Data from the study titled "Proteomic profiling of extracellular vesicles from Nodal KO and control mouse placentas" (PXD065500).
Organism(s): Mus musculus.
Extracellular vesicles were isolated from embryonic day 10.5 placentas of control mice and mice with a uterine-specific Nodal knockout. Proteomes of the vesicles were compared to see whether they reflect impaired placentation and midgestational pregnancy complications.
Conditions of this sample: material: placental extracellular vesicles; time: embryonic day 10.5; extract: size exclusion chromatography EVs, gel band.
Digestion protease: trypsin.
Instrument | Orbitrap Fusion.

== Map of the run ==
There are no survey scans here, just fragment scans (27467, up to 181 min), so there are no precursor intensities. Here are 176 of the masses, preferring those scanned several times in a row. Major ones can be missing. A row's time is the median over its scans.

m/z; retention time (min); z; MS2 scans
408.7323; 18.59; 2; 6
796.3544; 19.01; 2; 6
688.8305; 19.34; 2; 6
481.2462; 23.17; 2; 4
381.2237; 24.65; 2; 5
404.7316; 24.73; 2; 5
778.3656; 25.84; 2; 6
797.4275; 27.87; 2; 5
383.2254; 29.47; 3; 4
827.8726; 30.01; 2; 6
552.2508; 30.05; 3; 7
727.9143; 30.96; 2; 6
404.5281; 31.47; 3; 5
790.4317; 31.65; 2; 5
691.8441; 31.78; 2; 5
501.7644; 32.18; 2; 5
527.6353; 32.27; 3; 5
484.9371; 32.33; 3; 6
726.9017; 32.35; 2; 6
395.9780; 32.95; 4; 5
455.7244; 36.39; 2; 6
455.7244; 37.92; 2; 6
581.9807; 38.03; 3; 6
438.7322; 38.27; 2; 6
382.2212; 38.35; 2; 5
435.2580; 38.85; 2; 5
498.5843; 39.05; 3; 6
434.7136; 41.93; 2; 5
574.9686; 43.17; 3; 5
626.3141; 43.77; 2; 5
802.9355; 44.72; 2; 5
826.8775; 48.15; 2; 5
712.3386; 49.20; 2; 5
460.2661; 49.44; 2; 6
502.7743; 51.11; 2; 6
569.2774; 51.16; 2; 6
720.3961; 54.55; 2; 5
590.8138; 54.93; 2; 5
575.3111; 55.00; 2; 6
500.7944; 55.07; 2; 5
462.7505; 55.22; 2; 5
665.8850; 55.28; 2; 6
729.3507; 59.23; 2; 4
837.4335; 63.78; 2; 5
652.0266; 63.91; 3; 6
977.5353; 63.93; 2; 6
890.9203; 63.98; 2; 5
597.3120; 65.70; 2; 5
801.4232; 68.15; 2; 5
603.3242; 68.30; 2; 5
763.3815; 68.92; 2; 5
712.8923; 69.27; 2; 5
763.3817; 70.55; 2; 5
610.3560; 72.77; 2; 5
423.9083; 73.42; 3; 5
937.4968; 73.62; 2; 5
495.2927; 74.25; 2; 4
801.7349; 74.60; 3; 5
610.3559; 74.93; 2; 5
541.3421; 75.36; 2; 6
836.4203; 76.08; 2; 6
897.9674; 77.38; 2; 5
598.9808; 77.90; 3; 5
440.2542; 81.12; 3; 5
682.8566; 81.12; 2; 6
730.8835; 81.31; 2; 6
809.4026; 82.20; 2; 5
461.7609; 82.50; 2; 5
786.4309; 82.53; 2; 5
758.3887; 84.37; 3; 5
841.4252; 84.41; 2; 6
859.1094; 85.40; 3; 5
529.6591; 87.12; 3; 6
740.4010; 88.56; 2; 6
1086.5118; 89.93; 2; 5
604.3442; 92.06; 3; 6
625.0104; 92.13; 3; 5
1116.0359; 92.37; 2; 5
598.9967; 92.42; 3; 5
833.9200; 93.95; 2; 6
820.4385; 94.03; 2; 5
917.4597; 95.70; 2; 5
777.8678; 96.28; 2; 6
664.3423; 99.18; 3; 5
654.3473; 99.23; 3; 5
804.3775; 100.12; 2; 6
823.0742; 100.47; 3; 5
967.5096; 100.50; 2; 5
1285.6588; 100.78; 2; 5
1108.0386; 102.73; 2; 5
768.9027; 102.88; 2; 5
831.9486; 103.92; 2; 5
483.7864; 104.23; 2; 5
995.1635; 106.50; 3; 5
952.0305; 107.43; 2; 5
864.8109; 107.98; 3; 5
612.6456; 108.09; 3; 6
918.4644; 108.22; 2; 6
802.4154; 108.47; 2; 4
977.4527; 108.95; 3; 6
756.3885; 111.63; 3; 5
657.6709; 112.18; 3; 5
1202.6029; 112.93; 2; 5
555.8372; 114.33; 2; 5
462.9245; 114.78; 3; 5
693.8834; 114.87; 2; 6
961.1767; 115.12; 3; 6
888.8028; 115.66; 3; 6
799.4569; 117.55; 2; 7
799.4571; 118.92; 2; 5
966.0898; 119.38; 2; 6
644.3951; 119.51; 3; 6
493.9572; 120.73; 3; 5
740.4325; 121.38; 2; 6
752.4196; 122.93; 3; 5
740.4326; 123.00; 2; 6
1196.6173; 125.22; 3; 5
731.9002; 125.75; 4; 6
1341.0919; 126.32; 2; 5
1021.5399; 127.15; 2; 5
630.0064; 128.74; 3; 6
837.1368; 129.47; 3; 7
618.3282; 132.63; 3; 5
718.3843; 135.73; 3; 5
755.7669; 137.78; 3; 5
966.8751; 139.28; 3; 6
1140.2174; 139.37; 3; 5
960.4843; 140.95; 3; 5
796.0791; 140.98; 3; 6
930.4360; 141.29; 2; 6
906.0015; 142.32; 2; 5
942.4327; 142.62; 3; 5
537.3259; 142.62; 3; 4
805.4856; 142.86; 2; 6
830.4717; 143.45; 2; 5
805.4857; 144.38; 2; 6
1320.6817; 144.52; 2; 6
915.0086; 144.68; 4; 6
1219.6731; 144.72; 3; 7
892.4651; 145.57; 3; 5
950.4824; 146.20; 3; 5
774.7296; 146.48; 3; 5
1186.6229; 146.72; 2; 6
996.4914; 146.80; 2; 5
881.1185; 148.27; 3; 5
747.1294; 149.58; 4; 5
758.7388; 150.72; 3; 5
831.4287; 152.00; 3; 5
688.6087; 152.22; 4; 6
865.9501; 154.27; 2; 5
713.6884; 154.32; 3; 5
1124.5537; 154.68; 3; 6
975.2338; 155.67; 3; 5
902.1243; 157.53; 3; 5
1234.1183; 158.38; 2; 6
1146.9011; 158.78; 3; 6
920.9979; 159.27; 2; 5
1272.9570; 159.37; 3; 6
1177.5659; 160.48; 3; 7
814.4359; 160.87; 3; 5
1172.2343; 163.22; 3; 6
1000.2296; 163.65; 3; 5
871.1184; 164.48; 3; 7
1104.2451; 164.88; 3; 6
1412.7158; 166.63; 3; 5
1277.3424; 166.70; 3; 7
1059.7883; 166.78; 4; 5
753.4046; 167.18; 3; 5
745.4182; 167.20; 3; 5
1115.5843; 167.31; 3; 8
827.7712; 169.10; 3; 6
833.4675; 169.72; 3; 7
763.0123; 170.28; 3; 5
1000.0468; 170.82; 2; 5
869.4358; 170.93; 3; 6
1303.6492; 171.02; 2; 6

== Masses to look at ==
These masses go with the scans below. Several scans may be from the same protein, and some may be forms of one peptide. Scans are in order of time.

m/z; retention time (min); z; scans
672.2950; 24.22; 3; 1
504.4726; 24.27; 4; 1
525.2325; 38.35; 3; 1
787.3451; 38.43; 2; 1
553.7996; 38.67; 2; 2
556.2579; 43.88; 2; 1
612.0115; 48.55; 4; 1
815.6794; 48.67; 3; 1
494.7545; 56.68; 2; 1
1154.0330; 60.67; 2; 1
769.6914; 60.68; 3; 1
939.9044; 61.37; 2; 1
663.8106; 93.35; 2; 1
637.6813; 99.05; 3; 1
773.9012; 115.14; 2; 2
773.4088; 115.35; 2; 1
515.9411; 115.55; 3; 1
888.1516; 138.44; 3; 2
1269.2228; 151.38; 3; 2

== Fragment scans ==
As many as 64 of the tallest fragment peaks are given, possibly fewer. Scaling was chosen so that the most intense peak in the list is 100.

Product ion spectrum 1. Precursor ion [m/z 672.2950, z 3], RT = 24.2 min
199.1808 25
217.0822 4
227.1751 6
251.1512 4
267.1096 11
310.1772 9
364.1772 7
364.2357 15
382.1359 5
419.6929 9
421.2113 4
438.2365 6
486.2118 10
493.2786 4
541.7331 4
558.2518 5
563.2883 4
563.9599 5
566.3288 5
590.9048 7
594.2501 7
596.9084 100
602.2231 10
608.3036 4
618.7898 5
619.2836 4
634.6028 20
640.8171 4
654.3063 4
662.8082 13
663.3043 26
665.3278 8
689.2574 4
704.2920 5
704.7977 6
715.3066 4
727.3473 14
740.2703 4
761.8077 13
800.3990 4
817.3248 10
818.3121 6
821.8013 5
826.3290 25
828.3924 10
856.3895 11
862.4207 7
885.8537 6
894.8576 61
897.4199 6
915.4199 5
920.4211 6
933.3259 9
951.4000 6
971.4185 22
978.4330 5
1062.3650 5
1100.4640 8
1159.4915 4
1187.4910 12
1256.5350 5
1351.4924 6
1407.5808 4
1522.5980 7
Assigned peaks: 310.18 y2 | 438.24 y3 | 566.33 y4 | 727.35 y5 | 364.18 y5++ | 856.39 y6 | 971.42 y7 | 486.21 y7++ | 1100.46 y8 | 1187.49 y9 | 594.25 y9++ | 1407.58 y11 | 704.29 y11++ | 1522.60 y12 | 761.81 y12++ | 826.33 y13++ | 894.86 y14++ | 596.91 y14+++ | 951.40 y15++ | 634.60 y15+++ | 227.18 b2 | 364.24 b3 | 493.28 b4 | 608.30 b5 | 665.33 b6 | 828.39 b7 | 915.42 b8 | 1159.49 b10 | 421.21 y3-NH3 | 419.69 y6-H2O++ | 541.73 y8-H2O++ | 817.32 y13-H2O++ | 885.85 y14-H2O++ | 897.42 b8-H2O | 199.18 a2 | 800.40 a7 | 217.08 internal SE | 251.15 internal IH | 267.11 internal HE | 382.14 internal HED | 704.80 y11++ isotope
Possible peptides:
#1 IIHEDGYSEDEC[+58.0055]KQYK (confidence 0.90)
From: Guanine nucleotide-binding protein G(i) subunit alpha-3 (Gnai3, Q9DC51)

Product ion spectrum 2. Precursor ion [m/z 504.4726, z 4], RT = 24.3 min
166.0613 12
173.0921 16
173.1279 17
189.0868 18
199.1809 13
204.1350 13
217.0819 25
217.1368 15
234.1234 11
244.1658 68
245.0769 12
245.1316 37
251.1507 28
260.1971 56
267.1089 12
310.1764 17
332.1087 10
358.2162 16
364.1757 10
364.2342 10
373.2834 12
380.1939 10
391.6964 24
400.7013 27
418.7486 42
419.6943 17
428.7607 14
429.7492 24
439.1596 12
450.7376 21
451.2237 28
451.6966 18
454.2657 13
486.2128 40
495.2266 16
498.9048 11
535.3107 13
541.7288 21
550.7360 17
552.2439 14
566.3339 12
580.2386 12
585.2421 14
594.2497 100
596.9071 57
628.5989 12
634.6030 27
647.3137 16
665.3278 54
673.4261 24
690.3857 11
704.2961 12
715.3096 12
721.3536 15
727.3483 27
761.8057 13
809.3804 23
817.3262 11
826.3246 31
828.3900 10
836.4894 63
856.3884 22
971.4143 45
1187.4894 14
The same neutral mass as scan 1, in a different charge state and at about the same time. The peaks in common include scan 1's y7++, y9, y9++, y11++, y12++, y13++, y14+++ and y15+++.
Assigned peaks: 310.18 y2 | 566.33 y4 | 727.35 y5 | 364.18 y5++ | 856.39 y6 | 971.41 y7 | 486.21 y7++ | 550.74 y8++ | 1187.49 y9 | 594.25 y9++ | 704.30 y11++ | 761.81 y12++ | 826.32 y13++ | 596.91 y14+++ | 634.60 y15+++ | 364.23 b3 | 665.33 b6 | 828.39 b7 | 419.69 y6-H2O++ | 541.73 y8-H2O++ | 585.24 y9-H2O++ | 817.33 y13-H2O++ | 647.31 b6-H2O | 199.18 a2 | 189.09 internal SE-CO | 217.08 internal SE | 245.08 internal ED | 251.15 internal IH | 267.11 internal HE | 332.11 internal SED | 380.19 internal IHE | 439.16 internal HEDG | 495.23 internal IHED
Possible peptides:
#1 IIHEDGYSEDEC[+58.0055]KQYK (confidence 0.90)
From: Guanine nucleotide-binding protein G(i) subunit alpha-3 (Gnai3, Q9DC51)

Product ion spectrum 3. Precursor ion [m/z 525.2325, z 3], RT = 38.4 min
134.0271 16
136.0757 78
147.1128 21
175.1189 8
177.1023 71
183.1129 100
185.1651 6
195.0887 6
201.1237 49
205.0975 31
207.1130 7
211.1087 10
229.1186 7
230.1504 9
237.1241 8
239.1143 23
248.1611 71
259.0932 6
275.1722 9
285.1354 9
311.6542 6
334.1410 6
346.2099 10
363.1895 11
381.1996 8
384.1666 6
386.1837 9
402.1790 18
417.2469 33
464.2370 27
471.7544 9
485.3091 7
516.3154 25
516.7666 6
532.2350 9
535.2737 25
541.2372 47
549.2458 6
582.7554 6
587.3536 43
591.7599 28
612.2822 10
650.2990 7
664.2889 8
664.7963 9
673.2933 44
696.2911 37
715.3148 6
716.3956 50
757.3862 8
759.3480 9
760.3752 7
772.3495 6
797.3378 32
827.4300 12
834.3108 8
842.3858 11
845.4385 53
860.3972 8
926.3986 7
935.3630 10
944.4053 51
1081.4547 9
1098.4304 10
Assigned peaks: 147.11 y1 | 248.16 y2 | 363.19 y3 | 464.24 y4 | 535.27 y5 | 696.29 y6 | 797.34 y7 | 944.41 y8 | 1081.45 y9 | 541.24 y9++ | 591.76 y10++ | 673.29 y11++ | 229.12 b2 | 230.15 y2-H2O | 926.40 y8-H2O | 532.24 y9-H2O++ | 582.76 y10-H2O++ | 664.29 y11-H2O++ | 211.11 b2-H2O | 612.28 b5-H2O | 759.35 b6-H2O | 860.40 b7-H2O | 201.12 a2 | 239.11 internal TH | 285.14 internal HF | 384.17 internal YTH-H2O | 386.18 internal THF | 402.18 internal YTH | 549.25 internal YTHF | 136.08 Imm-Y | 664.80 y11-H2O++ isotope
Possible peptides:
#1 EVYTHFTC[+58.0055]ATDTK (confidence 0.90)
From: Guanine nucleotide-binding protein G(i) subunit alpha-3 (Gnai3, Q9DC51)

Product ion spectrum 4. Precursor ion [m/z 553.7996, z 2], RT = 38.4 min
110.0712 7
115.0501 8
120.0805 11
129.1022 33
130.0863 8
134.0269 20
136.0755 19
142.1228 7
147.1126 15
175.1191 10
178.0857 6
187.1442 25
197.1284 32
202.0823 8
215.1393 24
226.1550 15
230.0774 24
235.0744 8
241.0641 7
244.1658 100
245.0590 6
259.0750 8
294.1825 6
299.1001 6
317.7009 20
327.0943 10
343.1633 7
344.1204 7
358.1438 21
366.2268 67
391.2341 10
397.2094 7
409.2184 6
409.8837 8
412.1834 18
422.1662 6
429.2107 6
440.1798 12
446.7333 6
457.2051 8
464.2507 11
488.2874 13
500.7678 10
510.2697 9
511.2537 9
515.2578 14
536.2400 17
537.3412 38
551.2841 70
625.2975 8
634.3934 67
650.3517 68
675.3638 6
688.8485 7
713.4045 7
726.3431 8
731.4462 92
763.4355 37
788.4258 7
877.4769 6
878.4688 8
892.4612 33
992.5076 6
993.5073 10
Assigned peaks: 147.11 y1 | 244.17 y2 | 537.34 y5 | 634.39 y6 | 317.70 y6++ | 731.45 y7 | 366.23 y7++ | 892.46 y8 | 446.73 y8++ | 993.51 y9 | 215.14 b2 | 129.10 y1-H2O | 130.09 y1-NH3 | 226.16 y2-H2O | 197.13 b2-H2O | 358.14 b3-H2O | 187.14 a2 | 259.08 internal C[+58.0055]P | 294.18 internal PPV | 391.23 internal PPPV | 488.29 internal PPPPV
Possible peptides:
#1 ITC[+58.0055]PPPPVPK (confidence 0.90)
From: Beta-2-glycoprotein 1 (Apoh, Q01339)

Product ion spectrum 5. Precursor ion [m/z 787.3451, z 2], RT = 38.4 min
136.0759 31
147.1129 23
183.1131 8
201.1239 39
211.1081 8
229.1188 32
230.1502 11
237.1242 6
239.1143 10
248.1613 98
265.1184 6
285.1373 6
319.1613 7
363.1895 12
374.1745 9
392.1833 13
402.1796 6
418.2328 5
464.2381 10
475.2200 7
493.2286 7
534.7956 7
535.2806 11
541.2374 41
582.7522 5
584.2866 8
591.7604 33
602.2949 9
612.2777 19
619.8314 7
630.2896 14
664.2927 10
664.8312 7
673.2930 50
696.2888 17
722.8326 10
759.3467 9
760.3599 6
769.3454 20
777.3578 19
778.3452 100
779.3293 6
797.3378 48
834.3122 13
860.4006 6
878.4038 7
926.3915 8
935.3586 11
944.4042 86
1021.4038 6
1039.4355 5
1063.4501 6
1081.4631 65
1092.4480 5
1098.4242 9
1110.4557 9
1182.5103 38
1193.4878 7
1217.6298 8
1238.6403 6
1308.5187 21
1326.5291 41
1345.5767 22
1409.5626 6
The same neutral mass as scan 3, at another charge and at about the same time. Shared peaks include scan 3's y5, y6, y7, y8, y9, y9++, y10++ and y11++.
Assigned peaks: 147.11 y1 | 248.16 y2 | 363.19 y3 | 464.24 y4 | 535.28 y5 | 696.29 y6 | 797.34 y7 | 944.40 y8 | 1081.46 y9 | 541.24 y9++ | 1182.51 y10 | 591.76 y10++ | 1345.58 y11 | 673.29 y11++ | 722.83 y12++ | 229.12 b2 | 392.18 b3 | 493.23 b4 | 630.29 b5 | 777.36 b6 | 878.40 b7 | 1110.46 b9 | 1326.53 b11 | 230.15 y2-H2O | 779.33 y7-H2O | 926.39 y8-H2O | 1063.45 y9-H2O | 582.75 y10-H2O++ | 664.29 y11-H2O++ | 211.11 b2-H2O | 374.17 b3-H2O | 475.22 b4-H2O | 612.28 b5-H2O | 759.35 b6-H2O | 860.40 b7-H2O | 1021.40 b8-H2O | 1092.45 b9-H2O | 1193.49 b10-H2O | 1308.52 b11-H2O | 1409.56 b12-H2O | 201.12 a2 | 602.29 a5 | 778.35 p-H2O++ | 237.12 internal YT-CO | 239.11 internal TH | 265.12 internal YT | 285.14 internal HF | 402.18 internal YTH | 136.08 Imm-Y | 760.36 b6-H2O isotope
Possible peptides:
#1 EVYTHFTC[+58.0055]ATDTK (confidence 0.90)
From: Guanine nucleotide-binding protein G(i) subunit alpha-3 (Gnai3, Q9DC51)

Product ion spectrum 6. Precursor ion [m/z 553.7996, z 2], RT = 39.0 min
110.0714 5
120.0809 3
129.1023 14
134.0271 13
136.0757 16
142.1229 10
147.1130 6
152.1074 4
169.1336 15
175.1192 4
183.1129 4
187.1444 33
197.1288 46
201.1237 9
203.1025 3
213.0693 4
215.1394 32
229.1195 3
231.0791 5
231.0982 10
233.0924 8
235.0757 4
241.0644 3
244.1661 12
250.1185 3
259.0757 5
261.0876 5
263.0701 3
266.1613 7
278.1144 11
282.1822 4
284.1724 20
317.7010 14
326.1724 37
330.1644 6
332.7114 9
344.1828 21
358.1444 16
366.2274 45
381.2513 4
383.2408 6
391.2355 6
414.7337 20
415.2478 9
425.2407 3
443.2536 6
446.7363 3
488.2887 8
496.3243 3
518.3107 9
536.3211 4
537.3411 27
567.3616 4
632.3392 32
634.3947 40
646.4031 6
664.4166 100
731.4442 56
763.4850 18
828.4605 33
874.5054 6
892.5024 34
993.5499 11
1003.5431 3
Same precursor as scan 4. Shared peaks include that scan's y1, y2, y5, y6, y6++, y7, y7++ and y8++.
Assigned peaks: 147.11 y1 | 244.17 y2 | 537.34 y5 | 634.39 y6 | 317.70 y6++ | 731.44 y7 | 366.23 y7++ | 446.74 y8++ | 215.14 b2 | 129.10 y1-H2O | 197.13 b2-H2O | 358.14 b3-H2O | 187.14 a2 | 391.24 internal PPPV | 488.29 internal PPPPV
Possible peptides:
#1 ITC[+58.0055]PPPPVPK (confidence 0.90)
From: Beta-2-glycoprotein 1 (Apoh, Q01339)
Probably mixed in: LTEVPALVHK, 2+, precursor 553.83. Ions: 284.17 y2 | 344.18 b3 | 383.24 y3 | 443.25 b4 | 496.32 y4 | 567.36 y5 | 664.42 y6 | 763.49 y7

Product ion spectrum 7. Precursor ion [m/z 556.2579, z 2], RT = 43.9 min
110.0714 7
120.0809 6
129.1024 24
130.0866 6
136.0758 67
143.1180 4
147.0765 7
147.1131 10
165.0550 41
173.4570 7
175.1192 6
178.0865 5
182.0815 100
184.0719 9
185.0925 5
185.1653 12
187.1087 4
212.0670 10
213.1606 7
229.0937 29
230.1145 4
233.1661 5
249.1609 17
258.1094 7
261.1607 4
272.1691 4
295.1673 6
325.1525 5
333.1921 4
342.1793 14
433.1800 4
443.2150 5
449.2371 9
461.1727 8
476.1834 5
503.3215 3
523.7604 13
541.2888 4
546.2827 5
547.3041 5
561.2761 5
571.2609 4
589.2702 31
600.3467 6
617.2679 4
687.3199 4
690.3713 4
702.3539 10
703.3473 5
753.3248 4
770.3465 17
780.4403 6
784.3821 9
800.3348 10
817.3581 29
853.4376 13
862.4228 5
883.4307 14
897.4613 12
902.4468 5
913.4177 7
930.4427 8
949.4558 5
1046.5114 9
Assigned peaks: 182.08 y1 | 295.17 y2 | 770.35 y6 | 883.43 y7 | 229.09 b2 | 342.18 b3 | 817.36 b7 | 930.44 b8 | 753.32 y6-NH3 | 212.07 b2-NH3 | 325.15 b3-NH3 | 800.33 b7-NH3 | 913.42 b8-NH3 | 902.45 a8 | 461.17 internal EC[+58.0055]GL | 476.18 internal KEC[+58.0055]G | 136.08 Imm-Y
Possible peptides:
#1 NNLKEC[+58.0055]GLY (confidence 0.90)
From: Guanine nucleotide-binding protein G(i) subunit alpha-3 (Gnai3, Q9DC51)

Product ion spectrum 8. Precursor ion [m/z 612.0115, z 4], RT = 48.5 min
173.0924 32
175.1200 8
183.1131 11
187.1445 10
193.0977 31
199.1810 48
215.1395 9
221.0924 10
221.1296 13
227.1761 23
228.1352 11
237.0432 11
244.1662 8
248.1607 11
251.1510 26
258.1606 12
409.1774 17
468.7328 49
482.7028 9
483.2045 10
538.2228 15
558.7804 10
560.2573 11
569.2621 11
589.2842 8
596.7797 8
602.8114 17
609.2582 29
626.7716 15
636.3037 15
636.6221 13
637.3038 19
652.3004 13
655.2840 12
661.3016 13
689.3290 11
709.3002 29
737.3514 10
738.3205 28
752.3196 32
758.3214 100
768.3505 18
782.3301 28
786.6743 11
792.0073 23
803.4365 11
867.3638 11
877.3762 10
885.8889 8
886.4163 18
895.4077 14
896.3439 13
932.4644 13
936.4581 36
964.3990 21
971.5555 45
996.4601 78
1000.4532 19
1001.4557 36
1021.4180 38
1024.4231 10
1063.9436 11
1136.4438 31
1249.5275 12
Assigned peaks: 248.16 y2 | 409.18 y3 | 538.22 y4 | 609.26 y5 | 867.36 y7 | 964.40 y8 | 482.70 y8++ | 1021.42 y9 | 1136.44 y10 | 1249.53 y11 | 689.33 y12++ | 885.89 y15++ | 709.30 y18+++ | 758.32 y19+++ | 792.01 y20+++ | 173.09 b2 | 636.62 b17+++ | 877.38 y15-NH3++ | 483.20 y8++ isotope
Possible peptides:
#1 ATFGC[+58.0055]HETYKLDGPEEAEC[+58.0055]TK (confidence 0.90)
From: Beta-2-glycoprotein 1 (Apoh, Q01339)

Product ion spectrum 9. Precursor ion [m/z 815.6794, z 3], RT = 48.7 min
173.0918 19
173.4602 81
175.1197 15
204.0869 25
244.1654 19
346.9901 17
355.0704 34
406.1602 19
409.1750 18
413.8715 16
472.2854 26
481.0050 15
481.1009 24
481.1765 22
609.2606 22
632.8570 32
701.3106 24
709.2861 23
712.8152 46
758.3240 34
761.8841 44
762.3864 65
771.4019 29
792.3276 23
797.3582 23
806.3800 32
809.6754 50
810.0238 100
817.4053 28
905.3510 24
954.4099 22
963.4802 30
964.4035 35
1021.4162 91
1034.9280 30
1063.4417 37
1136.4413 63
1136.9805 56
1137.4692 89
Same neutral mass as scan 8, in a different charge state and at about the same time. The peaks in common include scan 8's b2, y3, y5, y8, y9, y10, y18+++ and y19+++.
Assigned peaks: 409.18 y3 | 609.26 y5 | 964.40 y8 | 1021.42 y9 | 1136.44 y10 | 1034.93 y17++ | 1063.44 y18++ | 709.29 y18+++ | 1136.98 y19++ | 758.32 y19+++ | 173.09 b2 | 905.35 b8 | 712.82 b12++ | 954.41 b17++ | 809.68 p-H2O+++ | 810.02 p-H2O+++ isotope | 1137.47 y19++ isotope
Possible peptides:
#1 ATFGC[+58.0055]HETYKLDGPEEAEC[+58.0055]TK (confidence 0.90)
From: Beta-2-glycoprotein 1 (Apoh, Q01339)

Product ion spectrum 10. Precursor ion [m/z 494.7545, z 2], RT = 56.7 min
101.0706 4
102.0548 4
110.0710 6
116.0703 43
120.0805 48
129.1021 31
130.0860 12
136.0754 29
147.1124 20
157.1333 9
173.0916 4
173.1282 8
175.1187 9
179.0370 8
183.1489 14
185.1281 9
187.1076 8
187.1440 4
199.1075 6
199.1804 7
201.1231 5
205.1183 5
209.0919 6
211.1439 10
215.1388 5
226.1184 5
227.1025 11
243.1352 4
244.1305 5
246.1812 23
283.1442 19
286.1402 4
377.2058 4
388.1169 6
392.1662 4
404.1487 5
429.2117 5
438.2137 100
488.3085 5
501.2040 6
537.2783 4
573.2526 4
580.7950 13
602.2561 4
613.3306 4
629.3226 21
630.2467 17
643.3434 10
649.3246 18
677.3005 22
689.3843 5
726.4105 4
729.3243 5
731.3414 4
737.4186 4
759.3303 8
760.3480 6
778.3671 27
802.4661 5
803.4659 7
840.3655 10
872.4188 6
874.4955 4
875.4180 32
Assigned peaks: 147.11 y1 | 246.18 y2 | 488.31 y4 | 649.32 y5 | 778.37 y6 | 875.42 y7 | 438.21 y7++ | 211.14 b2 | 501.20 b4 | 129.10 y1-H2O | 130.09 y1-NH3 | 760.35 y6-H2O | 429.21 y7-H2O++ | 183.15 a2 | 388.12 internal PEC[+58.0055] | 404.15 internal EC[+58.0055]L | 630.25 internal PEC[+58.0055]LE | 102.05 Imm-E
Possible peptides:
#1 LPEC[+58.0055]LEVK (confidence 0.90)
From: Beta-2-glycoprotein 1 (Apoh, Q01339)

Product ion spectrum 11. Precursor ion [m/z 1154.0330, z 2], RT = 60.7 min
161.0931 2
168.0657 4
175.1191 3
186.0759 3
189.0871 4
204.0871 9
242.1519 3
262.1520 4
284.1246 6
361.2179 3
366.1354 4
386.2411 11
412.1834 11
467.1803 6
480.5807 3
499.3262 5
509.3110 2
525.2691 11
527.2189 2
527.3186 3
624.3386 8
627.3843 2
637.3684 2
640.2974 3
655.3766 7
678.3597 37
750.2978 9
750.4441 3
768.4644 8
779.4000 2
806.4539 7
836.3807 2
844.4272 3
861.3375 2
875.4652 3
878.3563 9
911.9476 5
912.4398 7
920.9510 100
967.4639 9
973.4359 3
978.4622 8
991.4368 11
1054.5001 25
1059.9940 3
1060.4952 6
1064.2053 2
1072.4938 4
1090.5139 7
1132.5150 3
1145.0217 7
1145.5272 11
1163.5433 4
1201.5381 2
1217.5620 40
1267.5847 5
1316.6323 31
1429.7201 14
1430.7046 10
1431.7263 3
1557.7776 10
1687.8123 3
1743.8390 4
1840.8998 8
Assigned peaks: 175.12 y1 | 262.15 y2 | 361.22 y3 | 678.36 y6 | 806.45 y7 | 967.46 y8 | 1054.50 y9 | 1217.56 y10 | 1316.63 y11 | 1429.72 y12 | 1557.78 y13 | 779.40 y13++ | 1743.84 y15 | 1840.90 y16 | 920.95 y16++ | 978.46 y17++ | 1059.99 y18++ | 189.09 b2 | 467.18 b4 | 750.30 b7 | 878.36 b8 | 991.44 b9 | 1090.51 b10 | 911.95 y16-H2O++ | 912.44 y16-NH3++ | 861.34 b8-NH3 | 973.44 b9-H2O | 1072.49 b10-H2O | 161.09 a2 | 1145.02 p-H2O++ | 1145.53 p-NH3++ | 242.15 internal QI | 284.12 internal PGE | 366.14 internal SYD | 412.18 internal PGEQ | 525.27 internal PGEQI | 624.34 internal PGEQIV | 1060.50 y18++ isotope | 1430.70 y12 isotope | 1431.73 y12 2nd isotope
Possible peptides:
#1 TSYDPGEQIVYSC[+58.0055]KPGYVSR (confidence 0.90)
From: Beta-2-glycoprotein 1 (Apoh, Q01339)

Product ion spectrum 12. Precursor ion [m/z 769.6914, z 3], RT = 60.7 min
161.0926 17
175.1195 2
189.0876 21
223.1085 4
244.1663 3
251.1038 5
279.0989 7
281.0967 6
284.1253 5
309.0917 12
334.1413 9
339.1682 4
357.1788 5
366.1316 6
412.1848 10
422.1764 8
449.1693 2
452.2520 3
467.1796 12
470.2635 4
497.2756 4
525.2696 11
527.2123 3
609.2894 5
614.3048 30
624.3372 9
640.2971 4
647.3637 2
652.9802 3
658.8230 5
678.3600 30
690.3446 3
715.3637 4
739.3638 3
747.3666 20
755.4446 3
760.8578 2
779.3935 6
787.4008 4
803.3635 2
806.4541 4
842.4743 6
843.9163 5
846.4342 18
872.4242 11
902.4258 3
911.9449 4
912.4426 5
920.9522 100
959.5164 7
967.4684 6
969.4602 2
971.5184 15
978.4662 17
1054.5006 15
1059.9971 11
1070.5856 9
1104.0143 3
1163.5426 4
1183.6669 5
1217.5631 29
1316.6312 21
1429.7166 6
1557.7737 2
Same neutral mass as scan 11, in a different charge state and at about the same time. Shared peaks include that scan's y10, y11, y12, y13, y13++, y16++, y17++ and y18++.
Assigned peaks: 175.12 y1 | 678.36 y6 | 806.45 y7 | 967.47 y8 | 1054.50 y9 | 1217.56 y10 | 609.29 y10++ | 1316.63 y11 | 658.82 y11++ | 1429.72 y12 | 715.36 y12++ | 1557.77 y13 | 779.39 y13++ | 843.92 y14++ | 872.42 y15++ | 920.95 y16++ | 978.47 y17++ | 1060.00 y18++ | 189.09 b2 | 467.18 b4 | 911.94 y16-H2O++ | 912.44 y16-NH3++ | 969.46 y17-H2O++ | 334.14 b3-H2O | 449.17 b4-H2O | 161.09 a2 | 223.11 internal SY-CO | 251.10 internal SY | 279.10 internal YD | 284.13 internal PGE | 366.13 internal SYD | 412.18 internal PGEQ | 470.26 internal EQIV | 525.27 internal PGEQI | 624.34 internal PGEQIV
Possible peptides:
#1 TSYDPGEQIVYSC[+58.0055]KPGYVSR (confidence 0.90)
From: Beta-2-glycoprotein 1 (Apoh, Q01339)

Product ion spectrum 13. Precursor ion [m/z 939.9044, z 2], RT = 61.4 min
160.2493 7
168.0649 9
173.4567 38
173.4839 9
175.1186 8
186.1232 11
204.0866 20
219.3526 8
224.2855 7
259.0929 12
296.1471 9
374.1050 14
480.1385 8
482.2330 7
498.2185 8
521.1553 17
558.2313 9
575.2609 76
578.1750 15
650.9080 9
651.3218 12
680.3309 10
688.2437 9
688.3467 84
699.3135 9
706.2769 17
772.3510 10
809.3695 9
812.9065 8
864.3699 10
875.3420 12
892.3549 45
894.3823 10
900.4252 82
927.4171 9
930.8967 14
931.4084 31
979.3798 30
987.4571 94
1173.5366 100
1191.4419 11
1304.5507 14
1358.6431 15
Assigned peaks: 175.12 y1 | 575.26 y5 | 688.35 y6 | 900.43 y8 | 987.46 y9 | 1173.54 y10 | 651.32 y11++ | 1358.64 y12 | 521.16 b4 | 578.18 b5 | 706.28 b6 | 892.35 b7 | 979.38 b8 | 1191.44 b10 | 1304.55 b11 | 558.23 y5-NH3 | 374.11 b3-H2O | 930.90 p-H2O++ | 186.12 internal GK | 259.09 internal EE | 931.41 p-H2O++ isotope
Possible peptides:
#1 C[+58.0055]TEEGKWSPDIPAC[+58.0055]AR (confidence 0.90)
From: Beta-2-glycoprotein 1 (Apoh, Q01339)

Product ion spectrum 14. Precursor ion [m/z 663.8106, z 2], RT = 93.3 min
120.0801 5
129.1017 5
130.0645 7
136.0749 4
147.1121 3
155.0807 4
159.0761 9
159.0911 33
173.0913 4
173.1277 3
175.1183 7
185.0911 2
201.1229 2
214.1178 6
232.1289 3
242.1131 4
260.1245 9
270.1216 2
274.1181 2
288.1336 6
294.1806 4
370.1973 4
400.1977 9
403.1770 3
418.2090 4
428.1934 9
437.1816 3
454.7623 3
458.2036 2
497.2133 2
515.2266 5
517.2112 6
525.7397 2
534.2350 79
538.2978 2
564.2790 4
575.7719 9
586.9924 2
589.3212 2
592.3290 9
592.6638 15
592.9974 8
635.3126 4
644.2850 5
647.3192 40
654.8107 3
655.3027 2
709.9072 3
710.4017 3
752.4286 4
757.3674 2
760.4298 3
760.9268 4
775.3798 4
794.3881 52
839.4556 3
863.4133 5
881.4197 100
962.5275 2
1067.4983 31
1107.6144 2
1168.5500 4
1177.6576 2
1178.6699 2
Assigned peaks: 175.12 y1 | 437.18 y3 | 534.24 y4 | 647.32 y5 | 794.39 y6 | 881.42 y7 | 1067.50 y8 | 1168.55 y9 | 159.08 b2 | 260.12 b3 | 517.21 y4-NH3 | 863.41 y7-H2O | 525.74 y8-NH3++ | 575.77 y9-H2O++ | 242.11 b3-H2O | 428.19 b4-H2O | 515.23 b5-H2O | 775.38 b7-H2O | 232.13 a3 | 654.81 p-H2O++ | 655.30 p-NH3++ | 270.12 internal TW-H2O | 274.12 internal WS | 288.13 internal TW | 120.08 Imm-F | 159.09 Imm-W
Possible peptides:
#1 TGTWSFLPTC[+58.0055]R (confidence 0.90)
From: Beta-2-glycoprotein 1 (Apoh, Q01339)

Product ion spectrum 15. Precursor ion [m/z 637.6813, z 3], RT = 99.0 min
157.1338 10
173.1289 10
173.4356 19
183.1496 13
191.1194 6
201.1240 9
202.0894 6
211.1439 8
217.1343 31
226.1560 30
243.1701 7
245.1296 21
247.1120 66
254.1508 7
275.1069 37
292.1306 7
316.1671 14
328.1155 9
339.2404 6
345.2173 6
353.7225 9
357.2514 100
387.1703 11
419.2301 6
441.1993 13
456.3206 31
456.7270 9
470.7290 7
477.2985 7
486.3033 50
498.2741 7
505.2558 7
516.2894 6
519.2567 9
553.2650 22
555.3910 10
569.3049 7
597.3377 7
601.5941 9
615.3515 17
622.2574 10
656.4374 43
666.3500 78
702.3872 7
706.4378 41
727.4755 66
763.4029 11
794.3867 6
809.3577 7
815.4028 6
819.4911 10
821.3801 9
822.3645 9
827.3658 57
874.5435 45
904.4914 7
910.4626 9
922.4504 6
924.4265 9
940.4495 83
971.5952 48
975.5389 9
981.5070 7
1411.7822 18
Assigned peaks: 357.25 y3 | 456.32 y4 | 555.39 y5 | 656.44 y6 | 727.48 y7 | 874.54 y8 | 971.60 y9 | 486.30 y9++ | 1411.78 y13 | 275.11 b2 | 827.37 b7 | 940.45 b8 | 470.73 b8++ | 519.26 b9++ | 243.17 y2-NH3 | 339.24 y3-H2O | 477.30 y9-H2O++ | 809.36 b7-H2O | 247.11 a2 | 173.13 internal TV-CO | 183.15 internal LP-CO | 201.12 internal TV | 211.14 internal LP | 217.13 internal PF-CO | 226.16 internal PK | 245.13 internal PF | 316.17 internal PFA | 328.12 internal PDD | 387.17 internal C[+58.0055]PK | 419.23 internal FATV | 441.20 internal PDDL | 516.29 internal PFATV | 553.27 internal PKPDD | 615.35 internal PFATVV | 666.35 internal PKPDDL
Possible peptides:
#1 IC[+58.0055]PKPDDLPFATVVPLK (confidence 0.90)
From: Beta-2-glycoprotein 1 (Apoh, Q01339)

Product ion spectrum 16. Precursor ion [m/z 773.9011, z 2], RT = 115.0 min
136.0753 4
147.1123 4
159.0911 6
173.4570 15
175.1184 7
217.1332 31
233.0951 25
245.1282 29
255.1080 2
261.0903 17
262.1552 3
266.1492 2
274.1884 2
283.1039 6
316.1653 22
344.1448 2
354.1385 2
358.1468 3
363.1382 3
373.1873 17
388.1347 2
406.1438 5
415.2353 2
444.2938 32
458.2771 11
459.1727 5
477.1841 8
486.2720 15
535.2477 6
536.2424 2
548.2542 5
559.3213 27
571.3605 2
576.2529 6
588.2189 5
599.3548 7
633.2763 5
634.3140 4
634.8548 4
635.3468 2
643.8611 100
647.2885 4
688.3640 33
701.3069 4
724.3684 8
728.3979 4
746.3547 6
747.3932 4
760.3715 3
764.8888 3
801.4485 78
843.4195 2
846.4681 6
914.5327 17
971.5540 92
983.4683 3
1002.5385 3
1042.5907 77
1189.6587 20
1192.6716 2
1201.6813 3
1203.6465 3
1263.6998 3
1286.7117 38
Assigned peaks: 175.12 y1 | 274.19 y2 | 444.29 y4 | 559.32 y5 | 688.36 y6 | 801.45 y7 | 914.53 y8 | 971.55 y9 | 1042.59 y10 | 1189.66 y11 | 1286.71 y12 | 643.86 y12++ | 724.37 y13++ | 261.09 b2 | 358.15 b3 | 576.25 b5 | 633.28 b6 | 746.35 b7 | 634.85 y12-H2O++ | 635.35 y12-NH3++ | 233.10 a2 | 548.25 a5 | 217.13 internal PF-CO | 245.13 internal PF | 316.17 internal PFA | 373.19 internal PFAG | 406.14 internal C[+58.0055]PF | 477.18 internal C[+58.0055]PFA | 486.27 internal PFAGI | 599.35 internal PFAGIL
Possible peptides:
#1 VC[+58.0055]PFAGILEN[+0.9840]GIVR (confidence 0.90)
From: Beta-2-glycoprotein 1 (Apoh, Q01339)

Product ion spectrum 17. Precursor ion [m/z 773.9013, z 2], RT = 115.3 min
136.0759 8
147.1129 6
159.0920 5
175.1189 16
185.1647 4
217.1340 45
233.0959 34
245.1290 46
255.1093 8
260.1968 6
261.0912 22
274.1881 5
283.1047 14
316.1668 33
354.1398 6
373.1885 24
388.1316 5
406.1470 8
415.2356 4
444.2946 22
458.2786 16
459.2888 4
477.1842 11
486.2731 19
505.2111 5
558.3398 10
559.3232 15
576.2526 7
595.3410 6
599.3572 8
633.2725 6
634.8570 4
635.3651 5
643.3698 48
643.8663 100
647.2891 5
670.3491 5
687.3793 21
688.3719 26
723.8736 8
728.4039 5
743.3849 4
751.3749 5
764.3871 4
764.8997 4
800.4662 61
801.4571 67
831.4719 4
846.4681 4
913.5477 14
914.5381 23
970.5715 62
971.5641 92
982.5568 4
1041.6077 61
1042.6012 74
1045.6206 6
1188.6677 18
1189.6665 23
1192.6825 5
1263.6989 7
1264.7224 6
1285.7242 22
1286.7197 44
Same precursor as scan 16 and at about the same time. Recurring here: scan 16's y6, y7, y8, y9, y10, y11, y12 and y12++.
Assigned peaks: 175.12 y1 | 274.19 y2 | 444.29 y4 | 559.32 y5 | 688.37 y6 | 801.46 y7 | 914.54 y8 | 971.56 y9 | 486.27 y9++ | 1042.60 y10 | 1189.67 y11 | 595.34 y11++ | 1286.72 y12 | 643.87 y12++ | 261.09 b2 | 505.21 b4 | 576.25 b5 | 633.27 b6 | 670.35 y6-H2O | 634.86 y12-H2O++ | 635.37 y12-NH3++ | 233.10 a2 | 764.90 p-H2O++ | 217.13 internal PF-CO | 245.13 internal PF | 316.17 internal PFA | 373.19 internal PFAG | 406.15 internal C[+58.0055]PF | 477.18 internal C[+58.0055]PFA | 599.36 internal PFAGIL
Possible peptides:
#1 VC[+58.0055]PFAGILEN[+0.9840]GIVR (confidence 0.90)
From: Beta-2-glycoprotein 1 (Apoh, Q01339)

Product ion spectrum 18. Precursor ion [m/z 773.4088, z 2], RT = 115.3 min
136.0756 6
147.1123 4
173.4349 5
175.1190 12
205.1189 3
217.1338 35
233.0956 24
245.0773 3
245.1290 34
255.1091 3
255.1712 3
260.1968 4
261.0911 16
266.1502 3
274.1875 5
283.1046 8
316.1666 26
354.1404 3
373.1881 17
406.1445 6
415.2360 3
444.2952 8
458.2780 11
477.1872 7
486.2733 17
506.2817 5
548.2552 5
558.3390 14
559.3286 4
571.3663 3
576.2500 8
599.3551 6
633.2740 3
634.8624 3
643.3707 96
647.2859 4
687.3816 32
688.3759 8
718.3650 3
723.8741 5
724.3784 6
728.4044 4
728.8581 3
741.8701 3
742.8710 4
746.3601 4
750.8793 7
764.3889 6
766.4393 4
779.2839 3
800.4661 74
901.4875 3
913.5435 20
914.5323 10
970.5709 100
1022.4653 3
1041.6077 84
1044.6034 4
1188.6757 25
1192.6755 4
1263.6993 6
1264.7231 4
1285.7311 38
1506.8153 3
Relative to scan 16, the neutral mass is about 0.98 Da lighter. Shared peaks include that scan's b2, b5, b6, b7, y1, y2 and y4. Shifted by that mass: scan 16's y5 to 558.34, y6 to 687.38, y7 to 800.47, y8 to 913.54, y9 to 970.57.
Assigned peaks: 175.12 y1 | 274.19 y2 | 444.30 y4 | 558.34 y5 | 687.38 y6 | 800.47 y7 | 913.54 y8 | 970.57 y9 | 1041.61 y10 | 1188.68 y11 | 1285.73 y12 | 643.37 y12++ | 723.87 y13++ | 261.09 b2 | 576.25 b5 | 633.27 b6 | 746.36 b7 | 634.86 y12-NH3++ | 233.10 a2 | 548.26 a5 | 718.37 a7 | 217.13 internal PF-CO | 245.13 internal PF | 316.17 internal PFA | 373.19 internal PFAG | 406.14 internal C[+58.0055]PF | 477.19 internal C[+58.0055]PFA | 486.27 internal PFAGI | 599.36 internal PFAGIL | 688.38 y6 isotope | 724.38 y13++ isotope | 914.53 y8 isotope
Possible peptides:
#1 VC[+58.0055]PFAGILENGIVR (confidence 0.90)
From: Beta-2-glycoprotein 1 (Apoh, Q01339)

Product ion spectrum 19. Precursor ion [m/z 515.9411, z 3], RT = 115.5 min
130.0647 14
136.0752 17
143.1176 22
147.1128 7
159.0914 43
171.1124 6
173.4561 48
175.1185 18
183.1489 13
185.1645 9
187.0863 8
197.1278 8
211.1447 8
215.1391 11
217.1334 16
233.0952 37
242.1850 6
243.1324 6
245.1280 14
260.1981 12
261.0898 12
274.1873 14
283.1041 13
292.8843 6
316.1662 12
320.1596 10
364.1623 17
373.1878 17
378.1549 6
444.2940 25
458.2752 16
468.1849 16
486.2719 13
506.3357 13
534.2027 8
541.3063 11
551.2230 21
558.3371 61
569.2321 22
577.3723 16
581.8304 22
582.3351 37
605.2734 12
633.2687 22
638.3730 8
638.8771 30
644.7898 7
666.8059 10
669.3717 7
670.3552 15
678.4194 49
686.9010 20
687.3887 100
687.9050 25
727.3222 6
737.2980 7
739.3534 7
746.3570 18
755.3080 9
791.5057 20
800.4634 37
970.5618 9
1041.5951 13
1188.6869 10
Same neutral mass as scan 18, at another charge and at about the same time. The peaks in common include that scan's y2, y4, y5, y6, y7, y9, y10 and y11.
Assigned peaks: 175.12 y1 | 274.19 y2 | 444.29 y4 | 558.34 y5 | 687.39 y6 | 800.46 y7 | 970.56 y9 | 1041.60 y10 | 1188.69 y11 | 261.09 b2 | 633.27 b6 | 746.36 b7 | 541.31 y5-NH3 | 669.37 y6-H2O | 670.36 y6-NH3 | 233.10 a2 | 605.27 a6 | 316.17 internal PFA | 373.19 internal PFAG | 486.27 internal PFAGI
Possible peptides:
#1 VC[+58.0055]PFAGILENGIVR (confidence 0.90)
From: Beta-2-glycoprotein 1 (Apoh, Q01339)

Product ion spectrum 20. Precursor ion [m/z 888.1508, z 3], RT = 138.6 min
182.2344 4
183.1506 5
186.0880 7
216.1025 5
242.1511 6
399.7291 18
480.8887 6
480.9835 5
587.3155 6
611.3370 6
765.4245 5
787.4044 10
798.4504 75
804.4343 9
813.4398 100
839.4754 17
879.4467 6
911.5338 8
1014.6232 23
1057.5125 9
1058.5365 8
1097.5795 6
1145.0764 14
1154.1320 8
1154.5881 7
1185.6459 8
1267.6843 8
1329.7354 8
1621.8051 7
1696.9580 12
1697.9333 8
Assigned peaks: 798.45 y7 | 399.73 y7++ | 911.53 y8 | 1185.65 y10 | 1097.58 y19++ | 1154.13 y20++ | 1267.68 y23++ | 186.09 b2 | 1621.81 b15-NH3
Possible peptides:
#1 QGGLLVNFHPSILTC[+58.0055]LLPQLTSPR (confidence 0.90)
From: Cullin-associated NEDD8-dissociated protein 1 (Cand1, Q6ZQ38)

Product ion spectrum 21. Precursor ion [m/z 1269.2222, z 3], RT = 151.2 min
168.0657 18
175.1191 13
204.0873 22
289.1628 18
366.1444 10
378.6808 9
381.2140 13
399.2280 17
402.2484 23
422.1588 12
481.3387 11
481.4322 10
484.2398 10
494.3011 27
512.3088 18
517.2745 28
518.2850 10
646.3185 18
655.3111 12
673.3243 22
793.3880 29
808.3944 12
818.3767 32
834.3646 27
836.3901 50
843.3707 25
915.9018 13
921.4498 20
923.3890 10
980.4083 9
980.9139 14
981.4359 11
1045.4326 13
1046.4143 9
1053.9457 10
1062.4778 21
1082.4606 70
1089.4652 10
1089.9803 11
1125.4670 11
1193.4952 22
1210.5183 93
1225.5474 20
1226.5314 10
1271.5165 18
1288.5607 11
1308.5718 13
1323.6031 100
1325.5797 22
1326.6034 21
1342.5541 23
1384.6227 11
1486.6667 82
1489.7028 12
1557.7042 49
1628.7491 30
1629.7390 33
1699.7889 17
Assigned peaks: 175.12 y1 | 289.16 y2 | 402.25 y3 | 517.27 y4 | 646.32 y5 | 793.39 y6 | 921.45 y7 | 1082.46 y8 | 1210.52 y9 | 1323.60 y10 | 1486.67 y11 | 1557.70 y12 | 1628.75 y13 | 1699.79 y14 | 399.23 b4 | 512.31 b5 | 673.32 b6 | 836.39 b7 | 1062.48 b9 | 1225.55 b10 | 1326.60 b11 | 1193.50 y9-NH3 | 381.21 b4-H2O | 494.30 b5-H2O | 655.31 b6-H2O | 818.38 b7-H2O | 1308.57 b11-H2O | 808.39 a7 | 422.16 internal YEE | 518.29 y4 isotope | 1226.53 b10 isotope | 1629.74 y13 isotope
Possible peptides:
#1 SPLTIC[+58.0055]YPEYTGSNTYEEAAAYIQC[+58.0055]QFEDLNR (confidence 0.90)
From: Guanine nucleotide-binding protein G(i) subunit alpha-3 (Gnai3, Q9DC51)

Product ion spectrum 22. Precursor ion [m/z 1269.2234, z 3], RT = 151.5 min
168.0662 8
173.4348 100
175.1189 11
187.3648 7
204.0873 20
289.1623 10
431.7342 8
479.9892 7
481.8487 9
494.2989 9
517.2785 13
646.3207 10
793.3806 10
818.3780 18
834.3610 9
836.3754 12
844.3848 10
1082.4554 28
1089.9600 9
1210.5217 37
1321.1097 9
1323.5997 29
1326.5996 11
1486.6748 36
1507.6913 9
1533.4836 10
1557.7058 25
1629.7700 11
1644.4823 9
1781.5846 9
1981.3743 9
The same precursor as scan 21 and at about the same time. The peaks in common include scan 21's y4, y5, y6, y8, y9, y10, y11 and y12.
Assigned peaks: 175.12 y1 | 289.16 y2 | 517.28 y4 | 646.32 y5 | 793.38 y6 | 1082.46 y8 | 1210.52 y9 | 1323.60 y10 | 1486.67 y11 | 1557.71 y12 | 836.38 b7 | 1326.60 b11 | 494.30 b5-H2O | 818.38 b7-H2O
Possible peptides:
#1 SPLTIC[+58.0055]YPEYTGSNTYEEAAAYIQC[+58.0055]QFEDLNR (confidence 0.90)
From: Guanine nucleotide-binding protein G(i) subunit alpha-3 (Gnai3, Q9DC51)

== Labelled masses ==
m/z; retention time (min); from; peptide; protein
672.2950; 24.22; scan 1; IIHEDGYSEDEC[+58.0055]KQYK; Gnai3
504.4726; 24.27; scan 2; IIHEDGYSEDEC[+58.0055]KQYK; Gnai3
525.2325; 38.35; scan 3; EVYTHFTC[+58.0055]ATDTK; Gnai3
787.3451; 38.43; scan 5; EVYTHFTC[+58.0055]ATDTK; Gnai3
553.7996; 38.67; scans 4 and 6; ITC[+58.0055]PPPPVPK; Apoh
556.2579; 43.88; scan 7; NNLKEC[+58.0055]GLY; Gnai3
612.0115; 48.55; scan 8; ATFGC[+58.0055]HETYKLDGPEEAEC[+58.0055]TK; Apoh
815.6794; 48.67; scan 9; ATFGC[+58.0055]HETYKLDGPEEAEC[+58.0055]TK; Apoh
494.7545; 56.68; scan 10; LPEC[+58.0055]LEVK; Apoh
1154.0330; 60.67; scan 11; TSYDPGEQIVYSC[+58.0055]KPGYVSR; Apoh
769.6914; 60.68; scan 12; TSYDPGEQIVYSC[+58.0055]KPGYVSR; Apoh
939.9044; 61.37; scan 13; C[+58.0055]TEEGKWSPDIPAC[+58.0055]AR; Apoh
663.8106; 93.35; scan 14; TGTWSFLPTC[+58.0055]R; Apoh
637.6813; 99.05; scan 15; IC[+58.0055]PKPDDLPFATVVPLK; Apoh
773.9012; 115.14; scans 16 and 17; VC[+58.0055]PFAGILEN[+0.9840]GIVR; Apoh
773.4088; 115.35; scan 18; VC[+58.0055]PFAGILENGIVR; Apoh
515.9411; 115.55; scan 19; VC[+58.0055]PFAGILENGIVR; Apoh
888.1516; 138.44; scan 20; QGGLLVNFHPSILTC[+58.0055]LLPQLTSPR; Cand1
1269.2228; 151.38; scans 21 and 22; SPLTIC[+58.0055]YPEYTGSNTYEEAAAYIQC[+58.0055]QFEDLNR; Gnai3

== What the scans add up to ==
- Scans 1, 2, 3, 5, 7, 21 and 22: 4 peptides of Guanine nucleotide-binding protein G(i) subunit alpha-3 (Gnai3, Q9DC51). These scans cover residues 55-70, 281-312, 318-330 and 346-354 of its 354 residues.
- Scans 4, 6, 8, 9, 10, 11, 12, 13, 14, 15, 16, 17, 18 and 19: 8 peptides of Beta-2-glycoprotein 1 (Apoh, Q01339). These scans cover residues 22-58, 83-96, 124-149, 197-204 and 230-261 of its 345 residues.